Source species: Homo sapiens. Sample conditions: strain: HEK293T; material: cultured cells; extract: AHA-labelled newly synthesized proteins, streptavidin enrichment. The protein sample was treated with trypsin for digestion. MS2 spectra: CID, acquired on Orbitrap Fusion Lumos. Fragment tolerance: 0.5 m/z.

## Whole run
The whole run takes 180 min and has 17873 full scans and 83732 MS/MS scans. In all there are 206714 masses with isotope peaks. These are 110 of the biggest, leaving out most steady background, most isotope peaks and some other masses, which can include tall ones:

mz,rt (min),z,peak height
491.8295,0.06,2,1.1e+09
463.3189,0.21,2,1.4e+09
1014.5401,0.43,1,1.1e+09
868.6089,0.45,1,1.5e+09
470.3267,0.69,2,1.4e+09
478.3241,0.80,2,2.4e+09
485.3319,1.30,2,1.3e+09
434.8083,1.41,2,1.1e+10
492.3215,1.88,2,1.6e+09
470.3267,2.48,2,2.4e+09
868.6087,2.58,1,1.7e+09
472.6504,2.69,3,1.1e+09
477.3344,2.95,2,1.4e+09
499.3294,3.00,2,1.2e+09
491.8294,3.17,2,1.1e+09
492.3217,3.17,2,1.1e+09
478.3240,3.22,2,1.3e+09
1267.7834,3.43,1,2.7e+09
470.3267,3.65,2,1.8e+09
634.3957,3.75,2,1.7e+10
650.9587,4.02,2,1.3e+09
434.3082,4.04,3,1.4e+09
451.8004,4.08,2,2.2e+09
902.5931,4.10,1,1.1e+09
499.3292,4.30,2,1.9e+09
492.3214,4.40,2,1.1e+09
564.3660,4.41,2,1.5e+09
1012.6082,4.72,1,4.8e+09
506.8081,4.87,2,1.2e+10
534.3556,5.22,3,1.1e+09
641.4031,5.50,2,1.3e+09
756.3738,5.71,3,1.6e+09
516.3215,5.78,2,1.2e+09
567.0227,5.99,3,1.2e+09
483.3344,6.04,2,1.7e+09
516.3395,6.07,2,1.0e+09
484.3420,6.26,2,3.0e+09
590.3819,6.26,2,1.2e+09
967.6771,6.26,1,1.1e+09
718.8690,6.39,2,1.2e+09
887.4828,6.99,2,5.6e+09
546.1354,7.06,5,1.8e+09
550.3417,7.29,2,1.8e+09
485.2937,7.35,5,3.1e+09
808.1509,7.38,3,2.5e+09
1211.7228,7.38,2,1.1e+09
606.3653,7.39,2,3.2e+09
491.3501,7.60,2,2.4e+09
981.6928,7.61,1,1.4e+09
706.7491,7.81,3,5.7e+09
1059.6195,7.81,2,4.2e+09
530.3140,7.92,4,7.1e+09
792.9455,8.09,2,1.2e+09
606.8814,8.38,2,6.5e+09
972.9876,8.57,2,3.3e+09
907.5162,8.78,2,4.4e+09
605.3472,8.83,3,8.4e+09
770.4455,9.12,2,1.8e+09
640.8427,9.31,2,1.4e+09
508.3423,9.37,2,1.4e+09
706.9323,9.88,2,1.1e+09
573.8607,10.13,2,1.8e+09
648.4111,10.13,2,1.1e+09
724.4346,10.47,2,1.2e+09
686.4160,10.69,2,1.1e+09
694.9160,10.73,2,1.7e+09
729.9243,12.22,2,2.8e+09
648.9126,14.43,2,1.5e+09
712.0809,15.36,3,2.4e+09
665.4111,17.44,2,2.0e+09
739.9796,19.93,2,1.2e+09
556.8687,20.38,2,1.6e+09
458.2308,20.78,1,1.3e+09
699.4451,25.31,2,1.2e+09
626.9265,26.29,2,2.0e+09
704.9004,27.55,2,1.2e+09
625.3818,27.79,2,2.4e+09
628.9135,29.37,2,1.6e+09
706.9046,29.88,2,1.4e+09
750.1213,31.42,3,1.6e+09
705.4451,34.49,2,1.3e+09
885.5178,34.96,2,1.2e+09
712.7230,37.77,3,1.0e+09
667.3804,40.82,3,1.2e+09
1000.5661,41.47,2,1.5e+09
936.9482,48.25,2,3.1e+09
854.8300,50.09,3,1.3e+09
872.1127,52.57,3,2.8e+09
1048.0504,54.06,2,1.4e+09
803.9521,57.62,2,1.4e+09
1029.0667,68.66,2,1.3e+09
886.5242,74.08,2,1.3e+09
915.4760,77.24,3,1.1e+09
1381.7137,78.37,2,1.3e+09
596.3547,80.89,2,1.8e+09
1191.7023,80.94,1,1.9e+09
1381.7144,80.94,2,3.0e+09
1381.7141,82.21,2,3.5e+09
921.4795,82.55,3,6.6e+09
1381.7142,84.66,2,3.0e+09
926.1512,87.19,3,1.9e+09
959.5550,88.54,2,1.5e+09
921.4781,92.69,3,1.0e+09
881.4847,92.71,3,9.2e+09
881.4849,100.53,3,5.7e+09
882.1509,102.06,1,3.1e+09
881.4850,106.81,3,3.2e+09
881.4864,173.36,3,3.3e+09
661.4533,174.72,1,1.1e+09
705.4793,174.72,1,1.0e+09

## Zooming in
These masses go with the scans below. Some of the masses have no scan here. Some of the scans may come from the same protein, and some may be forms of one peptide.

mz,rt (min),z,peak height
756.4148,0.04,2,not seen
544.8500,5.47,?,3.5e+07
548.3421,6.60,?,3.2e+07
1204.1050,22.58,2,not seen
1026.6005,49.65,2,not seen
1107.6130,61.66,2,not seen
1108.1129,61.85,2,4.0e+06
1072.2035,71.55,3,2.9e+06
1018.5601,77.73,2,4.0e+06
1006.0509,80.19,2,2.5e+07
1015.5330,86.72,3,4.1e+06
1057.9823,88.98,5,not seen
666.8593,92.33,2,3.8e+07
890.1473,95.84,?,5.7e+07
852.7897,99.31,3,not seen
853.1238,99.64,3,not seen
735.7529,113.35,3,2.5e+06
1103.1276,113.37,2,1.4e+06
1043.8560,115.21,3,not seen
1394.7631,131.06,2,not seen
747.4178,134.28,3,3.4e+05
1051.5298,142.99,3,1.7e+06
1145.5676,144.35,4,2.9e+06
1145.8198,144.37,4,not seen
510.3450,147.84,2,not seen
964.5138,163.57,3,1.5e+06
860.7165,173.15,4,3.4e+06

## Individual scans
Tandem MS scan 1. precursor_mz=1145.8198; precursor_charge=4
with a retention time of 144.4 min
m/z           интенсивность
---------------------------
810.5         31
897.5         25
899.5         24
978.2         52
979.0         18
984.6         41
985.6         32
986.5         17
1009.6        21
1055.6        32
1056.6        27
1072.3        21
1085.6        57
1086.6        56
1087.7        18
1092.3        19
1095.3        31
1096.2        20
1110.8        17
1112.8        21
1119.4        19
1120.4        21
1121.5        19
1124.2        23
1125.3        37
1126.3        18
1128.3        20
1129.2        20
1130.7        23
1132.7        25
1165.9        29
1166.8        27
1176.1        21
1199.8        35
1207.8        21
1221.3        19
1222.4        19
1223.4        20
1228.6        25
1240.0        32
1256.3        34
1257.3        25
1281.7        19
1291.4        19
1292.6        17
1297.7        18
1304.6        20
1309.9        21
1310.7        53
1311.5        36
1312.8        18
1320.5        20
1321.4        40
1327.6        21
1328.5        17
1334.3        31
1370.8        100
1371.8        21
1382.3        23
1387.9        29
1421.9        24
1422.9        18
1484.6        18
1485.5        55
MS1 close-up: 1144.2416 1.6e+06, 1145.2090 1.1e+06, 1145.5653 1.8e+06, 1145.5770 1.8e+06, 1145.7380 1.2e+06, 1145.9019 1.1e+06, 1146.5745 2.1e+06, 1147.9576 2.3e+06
Fragment assignments:
y7	810.5
y8 +S	897.5
y9 +S	984.6
y10 +A	1055.6
y12 +EI	1297.7
b5	899.5
b6 +W	1085.6
b8 +PQ	1310.7
b11 2+ +PDK(+304.21)	978.2
b13 2+ +PM	1092.3
b14 2+ or y28 3+	1165.9
y9 iso1	985.6
y10 iso1	1056.6
b8 iso1	1311.5
Best match: (+304.21)-GFDFQWPQPDK(+304.21)PMFFYVTQGQEEIASSGTSYLNR selected as M+1 [0.80]
Source protein: Regulator of nonsense transcripts 1 (UPF1, Q92900), if the peptide is right

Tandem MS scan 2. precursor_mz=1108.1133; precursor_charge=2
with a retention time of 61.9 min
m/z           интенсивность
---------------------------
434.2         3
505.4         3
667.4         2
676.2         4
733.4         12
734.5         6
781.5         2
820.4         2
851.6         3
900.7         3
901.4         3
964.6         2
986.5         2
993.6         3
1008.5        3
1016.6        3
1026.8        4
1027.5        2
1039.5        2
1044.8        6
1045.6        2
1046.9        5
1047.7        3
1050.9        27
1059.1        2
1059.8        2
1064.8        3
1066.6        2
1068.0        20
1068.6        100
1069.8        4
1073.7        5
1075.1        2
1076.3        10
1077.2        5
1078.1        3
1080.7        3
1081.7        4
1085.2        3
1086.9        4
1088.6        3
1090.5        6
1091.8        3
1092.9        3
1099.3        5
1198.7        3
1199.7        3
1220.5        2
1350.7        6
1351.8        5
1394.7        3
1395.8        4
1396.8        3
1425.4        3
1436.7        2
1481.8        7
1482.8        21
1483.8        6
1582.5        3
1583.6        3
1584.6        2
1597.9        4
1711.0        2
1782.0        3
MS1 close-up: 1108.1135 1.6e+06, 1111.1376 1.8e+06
Fragment assignments:
y5	667.4
y7 +AL	851.6
y8 +L	964.6
y10 +SF	1198.7
y12 +PV	1394.7
y13 +S	1481.8
b1 +(+304.21)-E	434.2
b2 +A	505.4
b4 +ID	733.4
b5 +S	820.4
b7 +PV	1016.6
b14-NH3	1782.0
b4 iso1	734.5
Best match: (+304.21)-EAIDSPVSFLALHNQIR selected as M+1 [0.70]; or (+304.21)-EAIDSPVSFLALHN(+0.98)QIR [0.15]
The extra dalton could be deamidation or an isotope peak.
Source protein: Regulator of nonsense transcripts 1 (UPF1, Q92900)

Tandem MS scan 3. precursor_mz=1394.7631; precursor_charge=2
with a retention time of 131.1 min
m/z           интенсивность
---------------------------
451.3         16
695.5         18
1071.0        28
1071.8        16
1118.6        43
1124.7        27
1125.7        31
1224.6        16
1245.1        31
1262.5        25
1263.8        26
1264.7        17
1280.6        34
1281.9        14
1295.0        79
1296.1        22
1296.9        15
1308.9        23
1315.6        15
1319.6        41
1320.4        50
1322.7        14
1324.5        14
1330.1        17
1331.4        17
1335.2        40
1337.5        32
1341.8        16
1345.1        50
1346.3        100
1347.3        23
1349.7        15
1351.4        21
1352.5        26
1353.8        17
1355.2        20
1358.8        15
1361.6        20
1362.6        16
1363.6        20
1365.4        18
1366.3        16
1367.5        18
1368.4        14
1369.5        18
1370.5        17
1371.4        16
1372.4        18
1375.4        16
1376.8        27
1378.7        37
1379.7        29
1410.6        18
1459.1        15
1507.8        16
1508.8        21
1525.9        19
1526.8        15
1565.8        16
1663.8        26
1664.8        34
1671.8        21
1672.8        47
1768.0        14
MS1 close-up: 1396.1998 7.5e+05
Fragment assignments:
y1 +K(+304.21)	451.3
y3 +ML	695.5
y8	1124.7
y10 +GV	1280.6
y17 2+	1071.0
b9	1263.8
b10 +D	1378.7
b11 +E	1507.8
b13 +GV	1663.8
b9 iso1	1264.7
b10 iso1	1379.7
Best match: (+304.21)-LSAASTWLEDEGVGATTVMLK(+304.21) selected as M+1 [0.50]
Source protein: Hypoxia up-regulated protein 1 (HYOU1, Q9Y4L1), if the peptide is right

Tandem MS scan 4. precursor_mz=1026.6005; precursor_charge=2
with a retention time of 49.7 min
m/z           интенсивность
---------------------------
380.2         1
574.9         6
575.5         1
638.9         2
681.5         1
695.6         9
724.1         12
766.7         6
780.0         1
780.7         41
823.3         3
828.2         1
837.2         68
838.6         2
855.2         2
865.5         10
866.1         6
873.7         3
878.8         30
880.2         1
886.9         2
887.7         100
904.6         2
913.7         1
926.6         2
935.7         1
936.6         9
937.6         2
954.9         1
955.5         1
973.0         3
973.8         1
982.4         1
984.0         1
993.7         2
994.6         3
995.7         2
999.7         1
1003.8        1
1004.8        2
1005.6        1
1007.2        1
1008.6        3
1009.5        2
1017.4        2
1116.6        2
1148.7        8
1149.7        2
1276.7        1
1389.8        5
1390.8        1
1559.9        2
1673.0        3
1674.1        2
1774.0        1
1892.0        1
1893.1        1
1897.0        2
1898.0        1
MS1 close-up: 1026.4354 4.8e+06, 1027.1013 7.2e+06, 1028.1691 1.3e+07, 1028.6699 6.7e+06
Fragment assignments:
y3 +TPY	380.2
y10	1116.6
b4	936.6
b6 +PD	1148.7
b7 +Q	1276.7
b7 2+	638.9
b8 +I	1389.8
b8 2+	695.6
b9 2+ +G	724.1
b10 +I	1559.9
b10 2+	780.7
b11 +I	1673.0
b11 2+	837.2
b12 +T	1774.0
b12 2+	887.7
b12-H2O 2+	878.8
b4 iso1	937.6
b6 iso1	1149.7
b8 iso1	1390.8
b11 iso1	1674.1
Best match: (+304.21)-AGAK(+304.21)PDQIGIITPY [0.99]
Source protein: Regulator of nonsense transcripts 1 (UPF1, Q92900)

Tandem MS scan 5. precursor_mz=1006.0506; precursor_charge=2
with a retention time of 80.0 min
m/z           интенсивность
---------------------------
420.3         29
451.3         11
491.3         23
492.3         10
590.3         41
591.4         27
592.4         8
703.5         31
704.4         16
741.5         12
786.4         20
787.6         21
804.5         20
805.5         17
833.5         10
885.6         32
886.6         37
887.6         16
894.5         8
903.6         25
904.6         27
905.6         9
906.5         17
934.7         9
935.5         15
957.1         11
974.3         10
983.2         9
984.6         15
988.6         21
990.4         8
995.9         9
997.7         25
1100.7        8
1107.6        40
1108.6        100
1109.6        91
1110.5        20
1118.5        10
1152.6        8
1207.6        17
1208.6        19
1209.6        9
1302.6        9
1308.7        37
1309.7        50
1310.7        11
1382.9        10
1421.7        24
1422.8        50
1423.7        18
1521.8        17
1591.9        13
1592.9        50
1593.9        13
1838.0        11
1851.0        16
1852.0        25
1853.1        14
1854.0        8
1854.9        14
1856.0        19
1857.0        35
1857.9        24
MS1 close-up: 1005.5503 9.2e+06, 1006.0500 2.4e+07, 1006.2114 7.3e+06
Fragment assignments:
y9	1108.6
y10 +V	1207.6
y11 +T	1308.7
y12 +I	1421.7
y14 +AV	1591.9
b1 +(+304.21)-D	420.3
b2 +A	491.3
b3 +V	590.3
b4 +I	703.5
b5 +T	804.5
b6 +V	903.6
y7-H2O	894.5
b5-H2O	786.4
b6-H2O	885.6
y14-H2O 2+ or b5-NH3	787.6
b2 iso1	492.3
b4 iso1	704.4
Best match: (+304.21)-DAVITVPVFFNQ(+0.98)AER [0.25]; or (+304.21)-DAVITVPVFFN(+0.98)QAER [0.10]
Too few site-determining ions to place the modification firmly.
Source protein: Hypoxia up-regulated protein 1 (HYOU1, Q9Y4L1), if the peptide is right

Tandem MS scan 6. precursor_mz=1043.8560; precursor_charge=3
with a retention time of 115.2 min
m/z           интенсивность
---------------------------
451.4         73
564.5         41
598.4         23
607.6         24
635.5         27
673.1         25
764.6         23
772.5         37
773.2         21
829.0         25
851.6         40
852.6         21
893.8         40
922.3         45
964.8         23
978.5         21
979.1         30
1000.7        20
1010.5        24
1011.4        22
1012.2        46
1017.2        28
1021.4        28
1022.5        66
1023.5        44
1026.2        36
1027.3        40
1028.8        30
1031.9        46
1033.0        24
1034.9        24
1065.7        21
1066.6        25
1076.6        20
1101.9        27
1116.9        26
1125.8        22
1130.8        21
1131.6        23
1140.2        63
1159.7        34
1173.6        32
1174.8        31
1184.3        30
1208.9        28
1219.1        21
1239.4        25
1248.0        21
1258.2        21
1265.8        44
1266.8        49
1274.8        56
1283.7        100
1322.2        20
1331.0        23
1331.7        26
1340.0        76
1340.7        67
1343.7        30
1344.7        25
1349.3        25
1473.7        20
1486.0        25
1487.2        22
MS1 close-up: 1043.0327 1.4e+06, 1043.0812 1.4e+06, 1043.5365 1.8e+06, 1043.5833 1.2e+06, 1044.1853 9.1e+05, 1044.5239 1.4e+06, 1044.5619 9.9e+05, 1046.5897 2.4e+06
Fragment assignments:
y1 +K(+304.21)	451.4
y2 +F	598.4
y7	1173.6
y9 +GL	1343.7
y15 2+	1027.3
b8	1076.6
b9 2+ +H	607.6
b10 2+ +M	673.1
b12 2+ +AQ	772.5
b13 2+ +I	829.0
b14 2+ +E	893.8
b15 2+ +G	922.3
b16 2+ +L	978.5
b18 2+ +MD	1101.9
b20 2+ +DV	1208.9
b22 2+ +DF	1340.0
Best match: (+304.21)-TVLSANADHMAQIEGLMDDVDFK(+304.21) selected as M+1 [0.25]; or (+304.21)-TVLSANADHMAQ(+0.98)IEGLMDDVDFK(+304.21) [0.15]
The extra dalton could be deamidation or an isotope peak.
Source protein: Hypoxia up-regulated protein 1 (HYOU1, Q9Y4L1), if the peptide is right

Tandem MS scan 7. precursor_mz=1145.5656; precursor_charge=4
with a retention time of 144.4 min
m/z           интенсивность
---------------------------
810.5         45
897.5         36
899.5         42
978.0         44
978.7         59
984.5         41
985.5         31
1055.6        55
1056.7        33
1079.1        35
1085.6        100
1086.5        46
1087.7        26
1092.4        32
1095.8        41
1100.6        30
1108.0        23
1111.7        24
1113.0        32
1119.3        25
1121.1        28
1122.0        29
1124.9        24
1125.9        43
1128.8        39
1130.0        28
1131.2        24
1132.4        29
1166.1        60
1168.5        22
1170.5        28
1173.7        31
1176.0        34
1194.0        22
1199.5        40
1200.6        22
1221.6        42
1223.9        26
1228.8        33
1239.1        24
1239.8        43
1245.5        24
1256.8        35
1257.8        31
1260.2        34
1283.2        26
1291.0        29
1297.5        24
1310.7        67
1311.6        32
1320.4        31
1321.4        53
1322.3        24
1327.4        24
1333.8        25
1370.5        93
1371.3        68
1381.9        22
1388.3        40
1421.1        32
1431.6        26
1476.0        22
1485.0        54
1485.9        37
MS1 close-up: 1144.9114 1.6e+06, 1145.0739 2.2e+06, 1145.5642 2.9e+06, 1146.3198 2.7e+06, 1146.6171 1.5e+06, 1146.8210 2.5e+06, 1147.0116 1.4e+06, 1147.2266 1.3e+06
Fragment assignments:
y7	810.5
y8 +S	897.5
y9 +S	984.5
y10 +A	1055.6
y11 +I	1168.5
y12 +E	1297.5
y20 2+	1125.9
b5	899.5
b6 +W	1085.6
b8 +PQ	1310.7
b15 2+	1239.1
b17 2+ +YV	1370.5
b18 2+ +T	1421.1
b19 2+ +Q	1485.0
b19-H2O 2+	1476.0
y9 iso1	985.5
y10 iso1	1056.7
b6 iso1	1086.5
b8 iso1	1311.6
Best match: (+304.21)-GFDFQWPQPDK(+304.21)PMFFYVTQGQEEIASSGTSYLNR [0.99]
Source protein: Regulator of nonsense transcripts 1 (UPF1, Q92900)

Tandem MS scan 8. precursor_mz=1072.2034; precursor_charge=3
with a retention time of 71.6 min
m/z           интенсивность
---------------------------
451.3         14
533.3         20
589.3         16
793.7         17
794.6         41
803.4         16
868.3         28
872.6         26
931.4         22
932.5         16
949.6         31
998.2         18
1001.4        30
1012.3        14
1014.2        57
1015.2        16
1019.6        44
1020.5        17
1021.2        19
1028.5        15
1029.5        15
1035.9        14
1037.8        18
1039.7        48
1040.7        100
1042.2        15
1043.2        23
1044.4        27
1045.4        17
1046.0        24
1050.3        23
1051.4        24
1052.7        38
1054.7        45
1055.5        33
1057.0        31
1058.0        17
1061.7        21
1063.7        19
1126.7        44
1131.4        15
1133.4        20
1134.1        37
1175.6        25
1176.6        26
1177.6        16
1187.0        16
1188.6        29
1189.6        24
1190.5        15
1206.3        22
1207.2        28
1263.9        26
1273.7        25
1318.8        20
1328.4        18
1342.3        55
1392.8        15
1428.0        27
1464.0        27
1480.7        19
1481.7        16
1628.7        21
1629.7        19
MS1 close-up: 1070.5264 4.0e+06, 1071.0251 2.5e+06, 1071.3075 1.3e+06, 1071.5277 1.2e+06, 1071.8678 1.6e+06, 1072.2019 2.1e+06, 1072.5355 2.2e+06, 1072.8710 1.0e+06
Fragment assignments:
y5	533.3
y8 +NGV	803.4
y9 +Q	931.4
y10 +L	1044.4
y11 +S	1131.4
y12 +G	1188.6
y14 +YE	1480.7
b2 +(+304.21)-MH(+15.99)	589.3
b7	1028.5
b8 +F	1175.6
b12 2+	794.6
b13 2+ +F	868.3
b14 2+ +Y	949.6
b15 2+ +E	1014.2
b20 2+	1263.9
b24 2+	1428.0
y9 iso1	932.5
y10 iso1	1045.4
y12 iso1	1189.6
y14 iso1	1481.7
Best match: (+304.21)-MH(+15.99)PALSAFPSN(+0.98)IFYEGSLQNGVTAADR [0.40]; or (+304.21)-M(+15.99)HPALSAFPSN(+0.98)IFYEGSLQNGVTAADR [0.35]
Too few site-determining ions to place the modification firmly.
Source protein: Regulator of nonsense transcripts 1 (UPF1, Q92900), if the peptide is right

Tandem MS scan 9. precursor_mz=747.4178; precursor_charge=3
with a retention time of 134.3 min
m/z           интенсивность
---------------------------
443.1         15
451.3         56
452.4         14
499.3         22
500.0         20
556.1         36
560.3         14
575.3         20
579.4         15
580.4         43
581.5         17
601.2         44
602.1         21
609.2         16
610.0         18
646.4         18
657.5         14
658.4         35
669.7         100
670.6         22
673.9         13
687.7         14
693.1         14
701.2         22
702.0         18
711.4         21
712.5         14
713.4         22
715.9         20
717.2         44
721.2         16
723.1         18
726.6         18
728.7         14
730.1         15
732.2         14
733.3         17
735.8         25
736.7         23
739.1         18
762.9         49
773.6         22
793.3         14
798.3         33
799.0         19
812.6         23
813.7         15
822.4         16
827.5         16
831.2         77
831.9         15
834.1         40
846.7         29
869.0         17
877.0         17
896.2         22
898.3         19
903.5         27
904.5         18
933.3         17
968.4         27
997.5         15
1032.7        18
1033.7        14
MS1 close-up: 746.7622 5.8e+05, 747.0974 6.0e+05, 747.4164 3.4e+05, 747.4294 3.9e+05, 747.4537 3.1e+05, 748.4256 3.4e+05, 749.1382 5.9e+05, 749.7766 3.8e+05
Fragment assignments:
y5	575.3
y6 +A	646.4
y7 +A	717.2
y8 +W	903.5
y15 2+	827.5
b8	997.5
b9 2+ +L	556.1
b11 2+ +QV	669.7
b12 2+ +W	762.9
b13 2+ +A	798.3
b15 2+ +AE	898.3
Best match: (+304.21)-AGPGPEALLQVWAAESALR [0.99]
Source protein: RCC1 domain-containing protein 1 (RCCD1, A6NED2)

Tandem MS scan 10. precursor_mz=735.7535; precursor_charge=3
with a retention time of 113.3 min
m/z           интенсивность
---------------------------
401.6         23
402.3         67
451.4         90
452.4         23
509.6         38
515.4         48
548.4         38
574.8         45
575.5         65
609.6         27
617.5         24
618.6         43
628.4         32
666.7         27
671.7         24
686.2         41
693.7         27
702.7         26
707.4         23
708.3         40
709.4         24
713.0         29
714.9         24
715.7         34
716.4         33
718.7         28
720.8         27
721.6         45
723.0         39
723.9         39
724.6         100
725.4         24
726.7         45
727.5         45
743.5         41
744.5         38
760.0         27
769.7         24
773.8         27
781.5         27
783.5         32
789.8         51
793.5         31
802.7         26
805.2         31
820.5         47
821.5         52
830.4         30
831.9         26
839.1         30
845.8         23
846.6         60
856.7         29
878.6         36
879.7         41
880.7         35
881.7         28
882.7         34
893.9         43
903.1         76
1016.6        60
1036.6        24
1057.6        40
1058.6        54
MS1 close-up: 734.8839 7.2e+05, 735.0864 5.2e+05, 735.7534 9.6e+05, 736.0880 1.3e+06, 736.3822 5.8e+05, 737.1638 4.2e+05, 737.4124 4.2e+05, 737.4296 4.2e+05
Fragment assignments:
y3 +NLR	402.3
y4 +L	515.4
y5 +L	628.4
y6 +D	743.5
y7 +I	856.7
y9 +SN	1057.6
y12 2+ +SQI	693.7
b5	820.5
b8 2+ +SQI	574.8
b9 2+ +S	618.6
b12 2+ +NID	789.8
Best match: (+304.21)-TLDSVSQISNIDLLNLR [0.99]
Source protein: Kinesin-like protein KIF20B (KIF20B, Q96Q89)

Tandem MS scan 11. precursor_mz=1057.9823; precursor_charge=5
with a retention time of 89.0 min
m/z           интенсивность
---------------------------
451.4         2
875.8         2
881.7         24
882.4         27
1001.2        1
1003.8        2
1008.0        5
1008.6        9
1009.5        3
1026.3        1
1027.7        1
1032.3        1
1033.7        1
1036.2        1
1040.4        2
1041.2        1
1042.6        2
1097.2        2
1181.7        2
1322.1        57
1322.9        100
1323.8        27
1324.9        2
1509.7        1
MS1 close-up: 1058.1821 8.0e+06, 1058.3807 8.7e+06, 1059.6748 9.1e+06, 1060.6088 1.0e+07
Fragment assignments: nothing assigned
Best match: none found

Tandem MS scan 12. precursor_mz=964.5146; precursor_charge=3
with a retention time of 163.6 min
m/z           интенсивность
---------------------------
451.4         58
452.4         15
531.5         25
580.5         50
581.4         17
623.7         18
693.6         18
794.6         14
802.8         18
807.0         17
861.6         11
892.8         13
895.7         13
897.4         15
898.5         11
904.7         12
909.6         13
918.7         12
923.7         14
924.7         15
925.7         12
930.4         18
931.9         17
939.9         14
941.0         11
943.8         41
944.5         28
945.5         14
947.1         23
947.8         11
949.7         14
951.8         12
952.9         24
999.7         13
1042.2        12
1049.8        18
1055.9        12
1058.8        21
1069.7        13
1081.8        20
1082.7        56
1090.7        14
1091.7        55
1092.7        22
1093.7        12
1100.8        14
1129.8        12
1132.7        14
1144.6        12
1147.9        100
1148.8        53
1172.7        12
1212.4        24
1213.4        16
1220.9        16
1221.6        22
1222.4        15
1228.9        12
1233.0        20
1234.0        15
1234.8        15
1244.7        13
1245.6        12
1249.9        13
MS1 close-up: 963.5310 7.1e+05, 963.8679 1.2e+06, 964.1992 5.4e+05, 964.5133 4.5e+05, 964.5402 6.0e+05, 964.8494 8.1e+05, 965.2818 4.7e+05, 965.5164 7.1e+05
Fragment assignments:
y1 +K(+304.21)	451.4
y2 +E	580.5
y3 +L	693.6
y4 +T	794.6
y5 +T	895.7
y16 2+	1132.7
b2 +(+304.21)-LI	531.5
b8	1244.7
b15 2+	1049.8
b17-H2O 2+	1147.9
y1 iso1	452.4
y2 iso1	581.4
b8 iso1	1245.6
Best match: (+304.21)-LIPEMDQIFTEVEM(+15.99)TTLEK(+304.21) [0.95]; or (+304.21)-LIPEM(+15.99)DQIFTEVEMTTLEK(+304.21) [0.05]
Too few site-determining ions to place the modification firmly.
Source protein: Hypoxia up-regulated protein 1 (HYOU1, Q9Y4L1)

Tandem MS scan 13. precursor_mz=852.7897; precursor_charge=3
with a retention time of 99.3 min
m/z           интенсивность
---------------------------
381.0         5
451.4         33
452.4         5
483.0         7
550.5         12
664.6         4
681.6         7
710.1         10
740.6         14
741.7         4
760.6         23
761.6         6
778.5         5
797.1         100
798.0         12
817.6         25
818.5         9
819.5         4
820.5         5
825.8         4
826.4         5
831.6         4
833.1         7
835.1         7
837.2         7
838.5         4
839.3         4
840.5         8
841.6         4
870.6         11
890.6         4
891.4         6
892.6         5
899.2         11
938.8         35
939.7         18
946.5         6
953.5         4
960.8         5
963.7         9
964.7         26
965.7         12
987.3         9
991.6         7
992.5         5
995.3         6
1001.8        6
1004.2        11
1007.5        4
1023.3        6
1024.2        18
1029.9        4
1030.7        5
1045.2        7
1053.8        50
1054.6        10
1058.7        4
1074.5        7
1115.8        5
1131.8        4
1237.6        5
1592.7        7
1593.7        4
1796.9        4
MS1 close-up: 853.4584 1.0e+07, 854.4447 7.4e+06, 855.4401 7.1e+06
Fragment assignments:
y1 +K(+304.21)	451.4
y2 +V	550.5
y4 +PL	760.6
y4 2+	381.0
y5 +G	817.6
y6 +F	964.7
y6 2+	483.0
b5	946.5
b6 +Q	1074.5
b7 +Y	1237.6
b9 2+ +QN	740.6
b10 +I	1592.7
b10 2+	797.1
b11 2+ +F	870.6
b12 +G	1796.9
b12 2+	899.2
b14 2+ +PL	1004.2
b15 2+ +V	1053.8
b13-H2O 2+	938.8
y1 iso1	452.4
y4 iso1	761.6
y5 iso1	818.5
y6 iso1	965.7
b10 iso1	1593.7
Best match: (+304.21)-YEDAYQYQNIFGPLVK(+304.21) [0.99]
Source protein: Regulator of nonsense transcripts 1 (UPF1, Q92900)

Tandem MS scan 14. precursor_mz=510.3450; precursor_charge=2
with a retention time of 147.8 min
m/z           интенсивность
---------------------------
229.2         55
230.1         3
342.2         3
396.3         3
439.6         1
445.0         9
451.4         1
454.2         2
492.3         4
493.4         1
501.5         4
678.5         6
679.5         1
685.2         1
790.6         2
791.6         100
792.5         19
Fragment assignments: nothing assigned
Best match: not identified

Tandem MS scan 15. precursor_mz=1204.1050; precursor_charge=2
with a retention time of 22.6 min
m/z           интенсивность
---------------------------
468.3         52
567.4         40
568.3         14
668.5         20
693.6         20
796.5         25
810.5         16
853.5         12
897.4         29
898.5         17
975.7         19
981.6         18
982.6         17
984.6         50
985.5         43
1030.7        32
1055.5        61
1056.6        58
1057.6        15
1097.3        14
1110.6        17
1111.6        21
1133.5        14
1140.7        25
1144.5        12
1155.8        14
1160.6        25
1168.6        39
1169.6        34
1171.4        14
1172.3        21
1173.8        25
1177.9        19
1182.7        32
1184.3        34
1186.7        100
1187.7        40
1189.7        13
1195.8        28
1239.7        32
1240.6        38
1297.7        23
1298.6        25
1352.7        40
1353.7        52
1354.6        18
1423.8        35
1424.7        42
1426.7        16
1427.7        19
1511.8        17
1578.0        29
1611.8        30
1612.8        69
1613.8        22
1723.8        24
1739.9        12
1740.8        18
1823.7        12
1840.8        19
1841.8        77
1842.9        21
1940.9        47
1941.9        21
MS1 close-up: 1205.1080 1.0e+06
Relative to scan 7, this peptide measures about 2172.04 Da lighter. The peaks in common include that scan's y7, y8, y9, y10, y11 and y12.
Fragment assignments:
y7	810.5
y8 +S	897.4
y9 +S	984.6
y10 +A	1055.5
y11 +I	1168.6
y12 +E	1297.7
y13 +E	1426.7
y15 +GQ	1611.8
y16 +Q	1739.9
y17 +T	1840.8
b1 +(+304.21)-Y	468.3
b2 +V	567.4
b3 +T	668.5
b4 +Q	796.5
b5 +G	853.5
b6 +Q	981.6
b7 +E	1110.6
b8 +E	1239.7
b9 +I	1352.7
b10 +A	1423.8
b2 iso1	568.3
y8 iso1	898.5
y11 iso1	1169.6
Best match: (+304.21)-YVTQGQEEIASSGTSYLNR [0.99]
Source protein: Regulator of nonsense transcripts 1 (UPF1, Q92900)

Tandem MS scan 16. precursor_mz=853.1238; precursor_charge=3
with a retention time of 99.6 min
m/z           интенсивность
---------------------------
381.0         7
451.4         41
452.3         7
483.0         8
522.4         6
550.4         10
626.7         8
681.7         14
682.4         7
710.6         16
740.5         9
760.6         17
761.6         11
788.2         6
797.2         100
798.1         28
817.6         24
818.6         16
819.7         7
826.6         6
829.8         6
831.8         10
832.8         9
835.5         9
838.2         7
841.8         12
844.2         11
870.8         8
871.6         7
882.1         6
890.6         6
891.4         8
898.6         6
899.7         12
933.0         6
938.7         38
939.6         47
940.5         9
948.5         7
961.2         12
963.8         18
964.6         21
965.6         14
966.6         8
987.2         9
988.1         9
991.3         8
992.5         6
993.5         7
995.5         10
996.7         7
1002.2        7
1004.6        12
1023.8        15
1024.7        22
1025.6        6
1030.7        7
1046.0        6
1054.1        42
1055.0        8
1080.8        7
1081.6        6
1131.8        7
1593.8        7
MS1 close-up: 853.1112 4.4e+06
Fragment assignments:
y1 +K(+304.21)	451.4
y2 +V	550.4
y4 +PL	760.6
y4 2+	381.0
y5 +G	817.6
y6 +F	964.6
y6 2+	483.0
b10	1593.8
b10 2+	797.2
b11 2+ +F	870.8
b12 2+ +G	899.7
b14 2+ +PL	1004.6
b15 2+ +V	1054.1
b12-H2O 2+	890.6
b13-H2O 2+	938.7
b14-H2O 2+	995.5
y1 iso1	452.3
y5 iso1	818.6
y6 iso1	965.6
Best match: (+304.21)-YEDAYQYQ(+0.98)NIFGPLVK(+304.21) [0.30]; or (+304.21)-YEDAYQYQN(+0.98)IFGPLVK(+304.21) [0.25]; or (+304.21)-YEDAYQ(+0.98)YQNIFGPLVK(+304.21) [0.25]
Too few site-determining ions to place the modification firmly.
Source protein: Regulator of nonsense transcripts 1 (UPF1, Q92900), if the peptide is right

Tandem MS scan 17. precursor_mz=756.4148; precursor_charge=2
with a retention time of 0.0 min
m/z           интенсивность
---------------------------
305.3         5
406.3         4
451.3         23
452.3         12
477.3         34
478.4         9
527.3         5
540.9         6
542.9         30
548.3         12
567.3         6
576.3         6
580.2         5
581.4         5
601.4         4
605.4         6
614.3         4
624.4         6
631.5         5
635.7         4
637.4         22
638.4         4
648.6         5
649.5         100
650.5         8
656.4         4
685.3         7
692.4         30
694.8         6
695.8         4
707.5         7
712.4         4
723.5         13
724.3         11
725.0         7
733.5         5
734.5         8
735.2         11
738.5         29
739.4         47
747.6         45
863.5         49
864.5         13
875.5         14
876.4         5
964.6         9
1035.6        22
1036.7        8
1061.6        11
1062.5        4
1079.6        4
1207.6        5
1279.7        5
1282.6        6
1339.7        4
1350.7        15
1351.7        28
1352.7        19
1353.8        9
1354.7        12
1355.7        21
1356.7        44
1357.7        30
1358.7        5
Fragment assignments:
y1 +K(+304.21)	451.3
y3 +GE	637.4
y5 +PE	863.5
y6 +T	964.6
y7 +A	1035.6
b2 +(+304.21)-GD	477.3
b3 +A	548.3
b4 +T	649.5
b6 +PE	875.5
b8 +GE	1061.6
b4-H2O	631.5
p-H2O 2+	747.6
b2 iso1	478.4
y3 iso1	638.4
b4 iso1	650.5
y5 iso1	864.5
b6 iso1	876.4
y7 iso1	1036.7
b8 iso1	1062.5
Best match: (+304.21)-GDATPEGEK(+304.21) [0.99]
Source protein: Hypoxia up-regulated protein 1 (HYOU1, Q9Y4L1)

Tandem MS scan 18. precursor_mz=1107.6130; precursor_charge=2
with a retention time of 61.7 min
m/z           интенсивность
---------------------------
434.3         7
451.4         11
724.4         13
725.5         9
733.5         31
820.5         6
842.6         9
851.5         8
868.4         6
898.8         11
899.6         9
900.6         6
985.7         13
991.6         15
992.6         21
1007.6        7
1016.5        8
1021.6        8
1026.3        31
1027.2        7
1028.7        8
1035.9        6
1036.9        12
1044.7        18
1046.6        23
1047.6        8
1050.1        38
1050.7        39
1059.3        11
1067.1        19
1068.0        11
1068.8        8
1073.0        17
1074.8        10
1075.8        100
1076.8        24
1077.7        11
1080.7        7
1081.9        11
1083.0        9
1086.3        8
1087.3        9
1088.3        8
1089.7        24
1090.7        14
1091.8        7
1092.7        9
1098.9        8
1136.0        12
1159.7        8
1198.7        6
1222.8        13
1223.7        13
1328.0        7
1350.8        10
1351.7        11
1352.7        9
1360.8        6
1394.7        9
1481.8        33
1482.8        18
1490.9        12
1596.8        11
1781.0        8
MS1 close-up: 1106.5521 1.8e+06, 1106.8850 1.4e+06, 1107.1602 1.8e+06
Fragment assignments:
y7	851.5
y10 +SFL	1198.7
y12 +PV	1394.7
y13 +S	1481.8
y14 +D	1596.8
y16 +AI	1781.0
b1 +(+304.21)-E	434.3
b4 +AID	733.5
b5 +S	820.5
b7 +PV	1016.5
p-H2O 2+	1098.9
y13 iso1	1482.8
Best match: (+304.21)-EAIDSPVSFLALHNQIR [0.90]
Source protein: Regulator of nonsense transcripts 1 (UPF1, Q92900)

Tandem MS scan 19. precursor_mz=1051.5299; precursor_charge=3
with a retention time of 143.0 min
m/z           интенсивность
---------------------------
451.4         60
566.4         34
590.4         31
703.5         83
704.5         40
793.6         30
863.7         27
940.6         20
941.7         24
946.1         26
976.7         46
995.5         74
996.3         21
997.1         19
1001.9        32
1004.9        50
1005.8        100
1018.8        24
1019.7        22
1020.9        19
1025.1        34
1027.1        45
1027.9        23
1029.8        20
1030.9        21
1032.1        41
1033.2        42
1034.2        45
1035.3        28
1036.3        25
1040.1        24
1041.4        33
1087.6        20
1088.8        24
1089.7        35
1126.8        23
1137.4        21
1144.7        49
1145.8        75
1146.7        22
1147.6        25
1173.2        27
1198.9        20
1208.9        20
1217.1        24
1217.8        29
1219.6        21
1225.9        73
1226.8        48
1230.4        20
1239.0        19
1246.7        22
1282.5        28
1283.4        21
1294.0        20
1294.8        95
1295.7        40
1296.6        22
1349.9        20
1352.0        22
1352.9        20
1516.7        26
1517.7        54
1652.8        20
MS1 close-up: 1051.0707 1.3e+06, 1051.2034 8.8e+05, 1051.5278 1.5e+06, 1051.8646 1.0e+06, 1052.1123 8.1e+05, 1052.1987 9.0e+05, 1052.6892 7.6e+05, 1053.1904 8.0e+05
Fragment assignments:
y1 +K(+304.21)	451.4
y2 +D	566.4
y4 +NL	793.6
y5 +F	940.6
y6 +F	1087.6
y14 2+	1004.9
y18 2+	1225.9
y19 2+ +L	1282.5
b3 +(+304.21)-DAV	590.4
b4 +L	703.5
b8	1144.7
b21 2+	1352.0
b4 iso1	704.5
Best match: (+304.21)-DAVLPEQSPGDFDFNEFFNLDK(+304.21) [0.90]
Source protein: Eukaryotic translation initiation factor 4E transporter (EIF4ENIF1, Q9NRA8)

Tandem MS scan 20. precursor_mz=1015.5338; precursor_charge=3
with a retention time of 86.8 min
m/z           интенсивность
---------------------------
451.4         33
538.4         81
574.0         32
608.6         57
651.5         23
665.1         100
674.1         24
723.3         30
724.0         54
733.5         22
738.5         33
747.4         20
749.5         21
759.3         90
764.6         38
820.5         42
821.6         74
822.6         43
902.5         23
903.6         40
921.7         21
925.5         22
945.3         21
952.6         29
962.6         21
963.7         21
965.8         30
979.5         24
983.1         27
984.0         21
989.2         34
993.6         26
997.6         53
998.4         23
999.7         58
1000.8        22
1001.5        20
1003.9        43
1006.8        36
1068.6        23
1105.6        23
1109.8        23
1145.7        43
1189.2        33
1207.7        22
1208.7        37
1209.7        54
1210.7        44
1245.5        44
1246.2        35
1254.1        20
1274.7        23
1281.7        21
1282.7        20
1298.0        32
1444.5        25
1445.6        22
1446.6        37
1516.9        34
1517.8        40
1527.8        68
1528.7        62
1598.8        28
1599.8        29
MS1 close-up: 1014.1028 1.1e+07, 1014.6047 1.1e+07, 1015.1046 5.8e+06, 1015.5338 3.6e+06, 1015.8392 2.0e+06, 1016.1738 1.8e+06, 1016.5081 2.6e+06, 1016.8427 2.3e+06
Fragment assignments:
y1 +K(+304.21)	451.4
y2 +S	538.4
y11	1527.8
y11 2+	764.6
y12 +A	1598.8
b4	733.5
b6 +HE	999.7
b7 2+ +F	574.0
b9 2+ +SL	674.1
b10 2+ +V	723.3
b11 +A	1516.9
b11 2+	759.3
b15 2+	979.5
b19 2+	1189.2
y7-H2O	1068.6
b6 iso1	1000.8
b11 iso1	1517.8
y11 iso1	1528.7
y12 iso1	1599.8
Best match: (+304.21)-LDLSHEFSLVAPNTEANSFESK(+304.21) selected as M+1 [0.90]
Source protein: Kinesin-like protein KIF20B (KIF20B, Q96Q89)

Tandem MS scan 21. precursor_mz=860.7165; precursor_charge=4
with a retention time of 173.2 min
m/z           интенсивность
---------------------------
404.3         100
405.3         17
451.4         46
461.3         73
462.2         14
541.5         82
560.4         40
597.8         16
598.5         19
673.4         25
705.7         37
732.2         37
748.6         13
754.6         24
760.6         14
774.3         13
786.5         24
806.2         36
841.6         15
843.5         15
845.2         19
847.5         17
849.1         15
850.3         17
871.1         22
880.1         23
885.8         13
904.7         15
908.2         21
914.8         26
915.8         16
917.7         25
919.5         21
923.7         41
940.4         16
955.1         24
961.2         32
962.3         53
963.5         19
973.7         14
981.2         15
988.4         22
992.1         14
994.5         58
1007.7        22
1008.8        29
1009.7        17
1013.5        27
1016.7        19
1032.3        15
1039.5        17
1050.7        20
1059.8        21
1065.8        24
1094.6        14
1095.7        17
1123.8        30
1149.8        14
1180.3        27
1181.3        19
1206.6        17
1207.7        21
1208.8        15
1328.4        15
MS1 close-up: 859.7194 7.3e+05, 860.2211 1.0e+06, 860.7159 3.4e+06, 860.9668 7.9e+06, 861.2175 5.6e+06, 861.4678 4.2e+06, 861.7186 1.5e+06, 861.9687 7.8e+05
Fragment assignments:
y5	461.3
y6 +V	560.4
y7 +L	673.4
y8 +I	786.5
y10 +QV	1013.5
y20 2+	1059.8
y21 2+ +Q	1123.8
y22 2+ +L	1180.3
b5	754.6
b8 2+ +QQA	541.5
b15 2+	914.8
b19 2+	1149.8
b16-H2O 2+	962.3
y4 or b1	404.3
y5 iso1	462.2
Best match: (+304.21)-VPGPVQQALQSAEMSLDEIEQVILVGGATR [0.90]
Source protein: Hypoxia up-regulated protein 1 (HYOU1, Q9Y4L1)

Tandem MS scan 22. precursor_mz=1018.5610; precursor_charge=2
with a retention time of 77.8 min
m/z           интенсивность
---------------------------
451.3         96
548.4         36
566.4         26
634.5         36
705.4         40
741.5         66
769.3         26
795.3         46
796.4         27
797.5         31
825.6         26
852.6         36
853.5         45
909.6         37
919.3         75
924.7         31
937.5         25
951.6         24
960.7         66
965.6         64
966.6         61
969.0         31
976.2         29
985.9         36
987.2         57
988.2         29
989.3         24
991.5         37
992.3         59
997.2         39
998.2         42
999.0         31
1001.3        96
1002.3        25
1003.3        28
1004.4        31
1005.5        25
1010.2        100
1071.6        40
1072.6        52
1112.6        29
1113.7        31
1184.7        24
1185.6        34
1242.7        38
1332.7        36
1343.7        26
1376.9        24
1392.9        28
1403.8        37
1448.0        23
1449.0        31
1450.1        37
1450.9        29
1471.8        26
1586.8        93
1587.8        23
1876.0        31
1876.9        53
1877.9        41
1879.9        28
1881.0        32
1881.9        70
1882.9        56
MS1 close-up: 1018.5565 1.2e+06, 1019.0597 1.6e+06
Fragment assignments:
y1 +K(+304.21)	451.3
y2 +D	566.4
y5 +ETQ	924.7
y6 +F	1071.6
y7 +I	1184.7
b3 +(+304.21)-SLE	634.5
b4 +A	705.4
b5 +F	852.6
b6 +I	965.6
b7 +F	1112.6
a6	937.5
Best match: (+304.21)-SLEAFIFETQDK(+304.21) [0.99]
Source protein: Hypoxia up-regulated protein 1 (HYOU1, Q9Y4L1)

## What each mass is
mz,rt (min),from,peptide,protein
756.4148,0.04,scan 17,(+304.21)-GDATPEGEK(+304.21),HYOU1
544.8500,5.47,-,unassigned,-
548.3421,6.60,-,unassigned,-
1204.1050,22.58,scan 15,(+304.21)-YVTQGQEEIASSGTSYLNR,UPF1
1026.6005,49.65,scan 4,(+304.21)-AGAK(+304.21)PDQIGIITPY,UPF1
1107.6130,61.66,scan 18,(+304.21)-EAIDSPVSFLALHNQIR,UPF1
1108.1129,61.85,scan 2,(+304.21)-EAIDSPVSFLALHNQIR selected as M+1 (uncertain),UPF1
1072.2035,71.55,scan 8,(+304.21)-MH(+15.99)PALSAFPSN(+0.98)IFYEGSLQNGVTAADR (only a guess),"UPF1, if the peptide is right"
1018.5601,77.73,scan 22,(+304.21)-SLEAFIFETQDK(+304.21),HYOU1
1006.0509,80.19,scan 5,(+304.21)-DAVITVPVFFNQ(+0.98)AER (only a guess),"HYOU1, if the peptide is right"
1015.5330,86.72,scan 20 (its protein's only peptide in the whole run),(+304.21)-LDLSHEFSLVAPNTEANSFESK(+304.21) selected as M+1,KIF20B (rests on one peptide)
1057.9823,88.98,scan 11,unassigned,-
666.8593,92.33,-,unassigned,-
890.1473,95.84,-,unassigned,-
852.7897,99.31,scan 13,(+304.21)-YEDAYQYQNIFGPLVK(+304.21),UPF1
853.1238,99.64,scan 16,(+304.21)-YEDAYQYQ(+0.98)NIFGPLVK(+304.21) (only a guess),"UPF1, if the peptide is right"
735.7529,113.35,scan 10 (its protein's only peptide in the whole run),(+304.21)-TLDSVSQISNIDLLNLR,KIF20B (rests on one peptide)
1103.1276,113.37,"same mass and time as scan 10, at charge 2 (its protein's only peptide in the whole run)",(+304.21)-TLDSVSQISNIDLLNLR,KIF20B (rests on one peptide)
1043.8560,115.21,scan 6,(+304.21)-TVLSANADHMAQIEGLMDDVDFK(+304.21) selected as M+1 (only a guess),"HYOU1, if the peptide is right"
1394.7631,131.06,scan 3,(+304.21)-LSAASTWLEDEGVGATTVMLK(+304.21) selected as M+1 (uncertain),"HYOU1, if the peptide is right"
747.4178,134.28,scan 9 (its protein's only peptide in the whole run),(+304.21)-AGPGPEALLQVWAAESALR,RCCD1 (rests on one peptide)
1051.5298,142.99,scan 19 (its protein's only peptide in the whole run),(+304.21)-DAVLPEQSPGDFDFNEFFNLDK(+304.21),EIF4ENIF1 (rests on one peptide)
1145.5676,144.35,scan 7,(+304.21)-GFDFQWPQPDK(+304.21)PMFFYVTQGQEEIASSGTSYLNR,UPF1
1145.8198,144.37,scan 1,(+304.21)-GFDFQWPQPDK(+304.21)PMFFYVTQGQEEIASSGTSYLNR selected as M+1 (uncertain),"UPF1, if the peptide is right"
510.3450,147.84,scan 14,unassigned,-
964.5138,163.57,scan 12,(+304.21)-LIPEMDQIFTEVEM(+15.99)TTLEK(+304.21) (site uncertain),HYOU1
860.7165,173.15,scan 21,(+304.21)-VPGPVQQALQSAEMSLDEIEQVILVGGATR,HYOU1

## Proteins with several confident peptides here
- Scans 2, 4, 7, 13, 15 and 18: 5 peptides of Regulator of nonsense transcripts 1 (UPF1, Q92900). These scans cover residues 296-311, 561-577, 745-778 and 794-807 of its 1129 residues. Scans 1, 8 and 16 may belong here too.
- Scans 10 and 20: 2 peptides of Kinesin-like protein KIF20B (KIF20B, Q96Q89). These scans cover residues 35-56 and 994-1010 of its 1820 residues.
- Scans 12, 17, 21 and 22: 4 peptides of Hypoxia up-regulated protein 1 (HYOU1, Q9Y4L1). These scans cover residues 359-388, 643-651, 742-753 and 841-859 of its 999 residues. Scans 3, 5 and 6 may belong here too.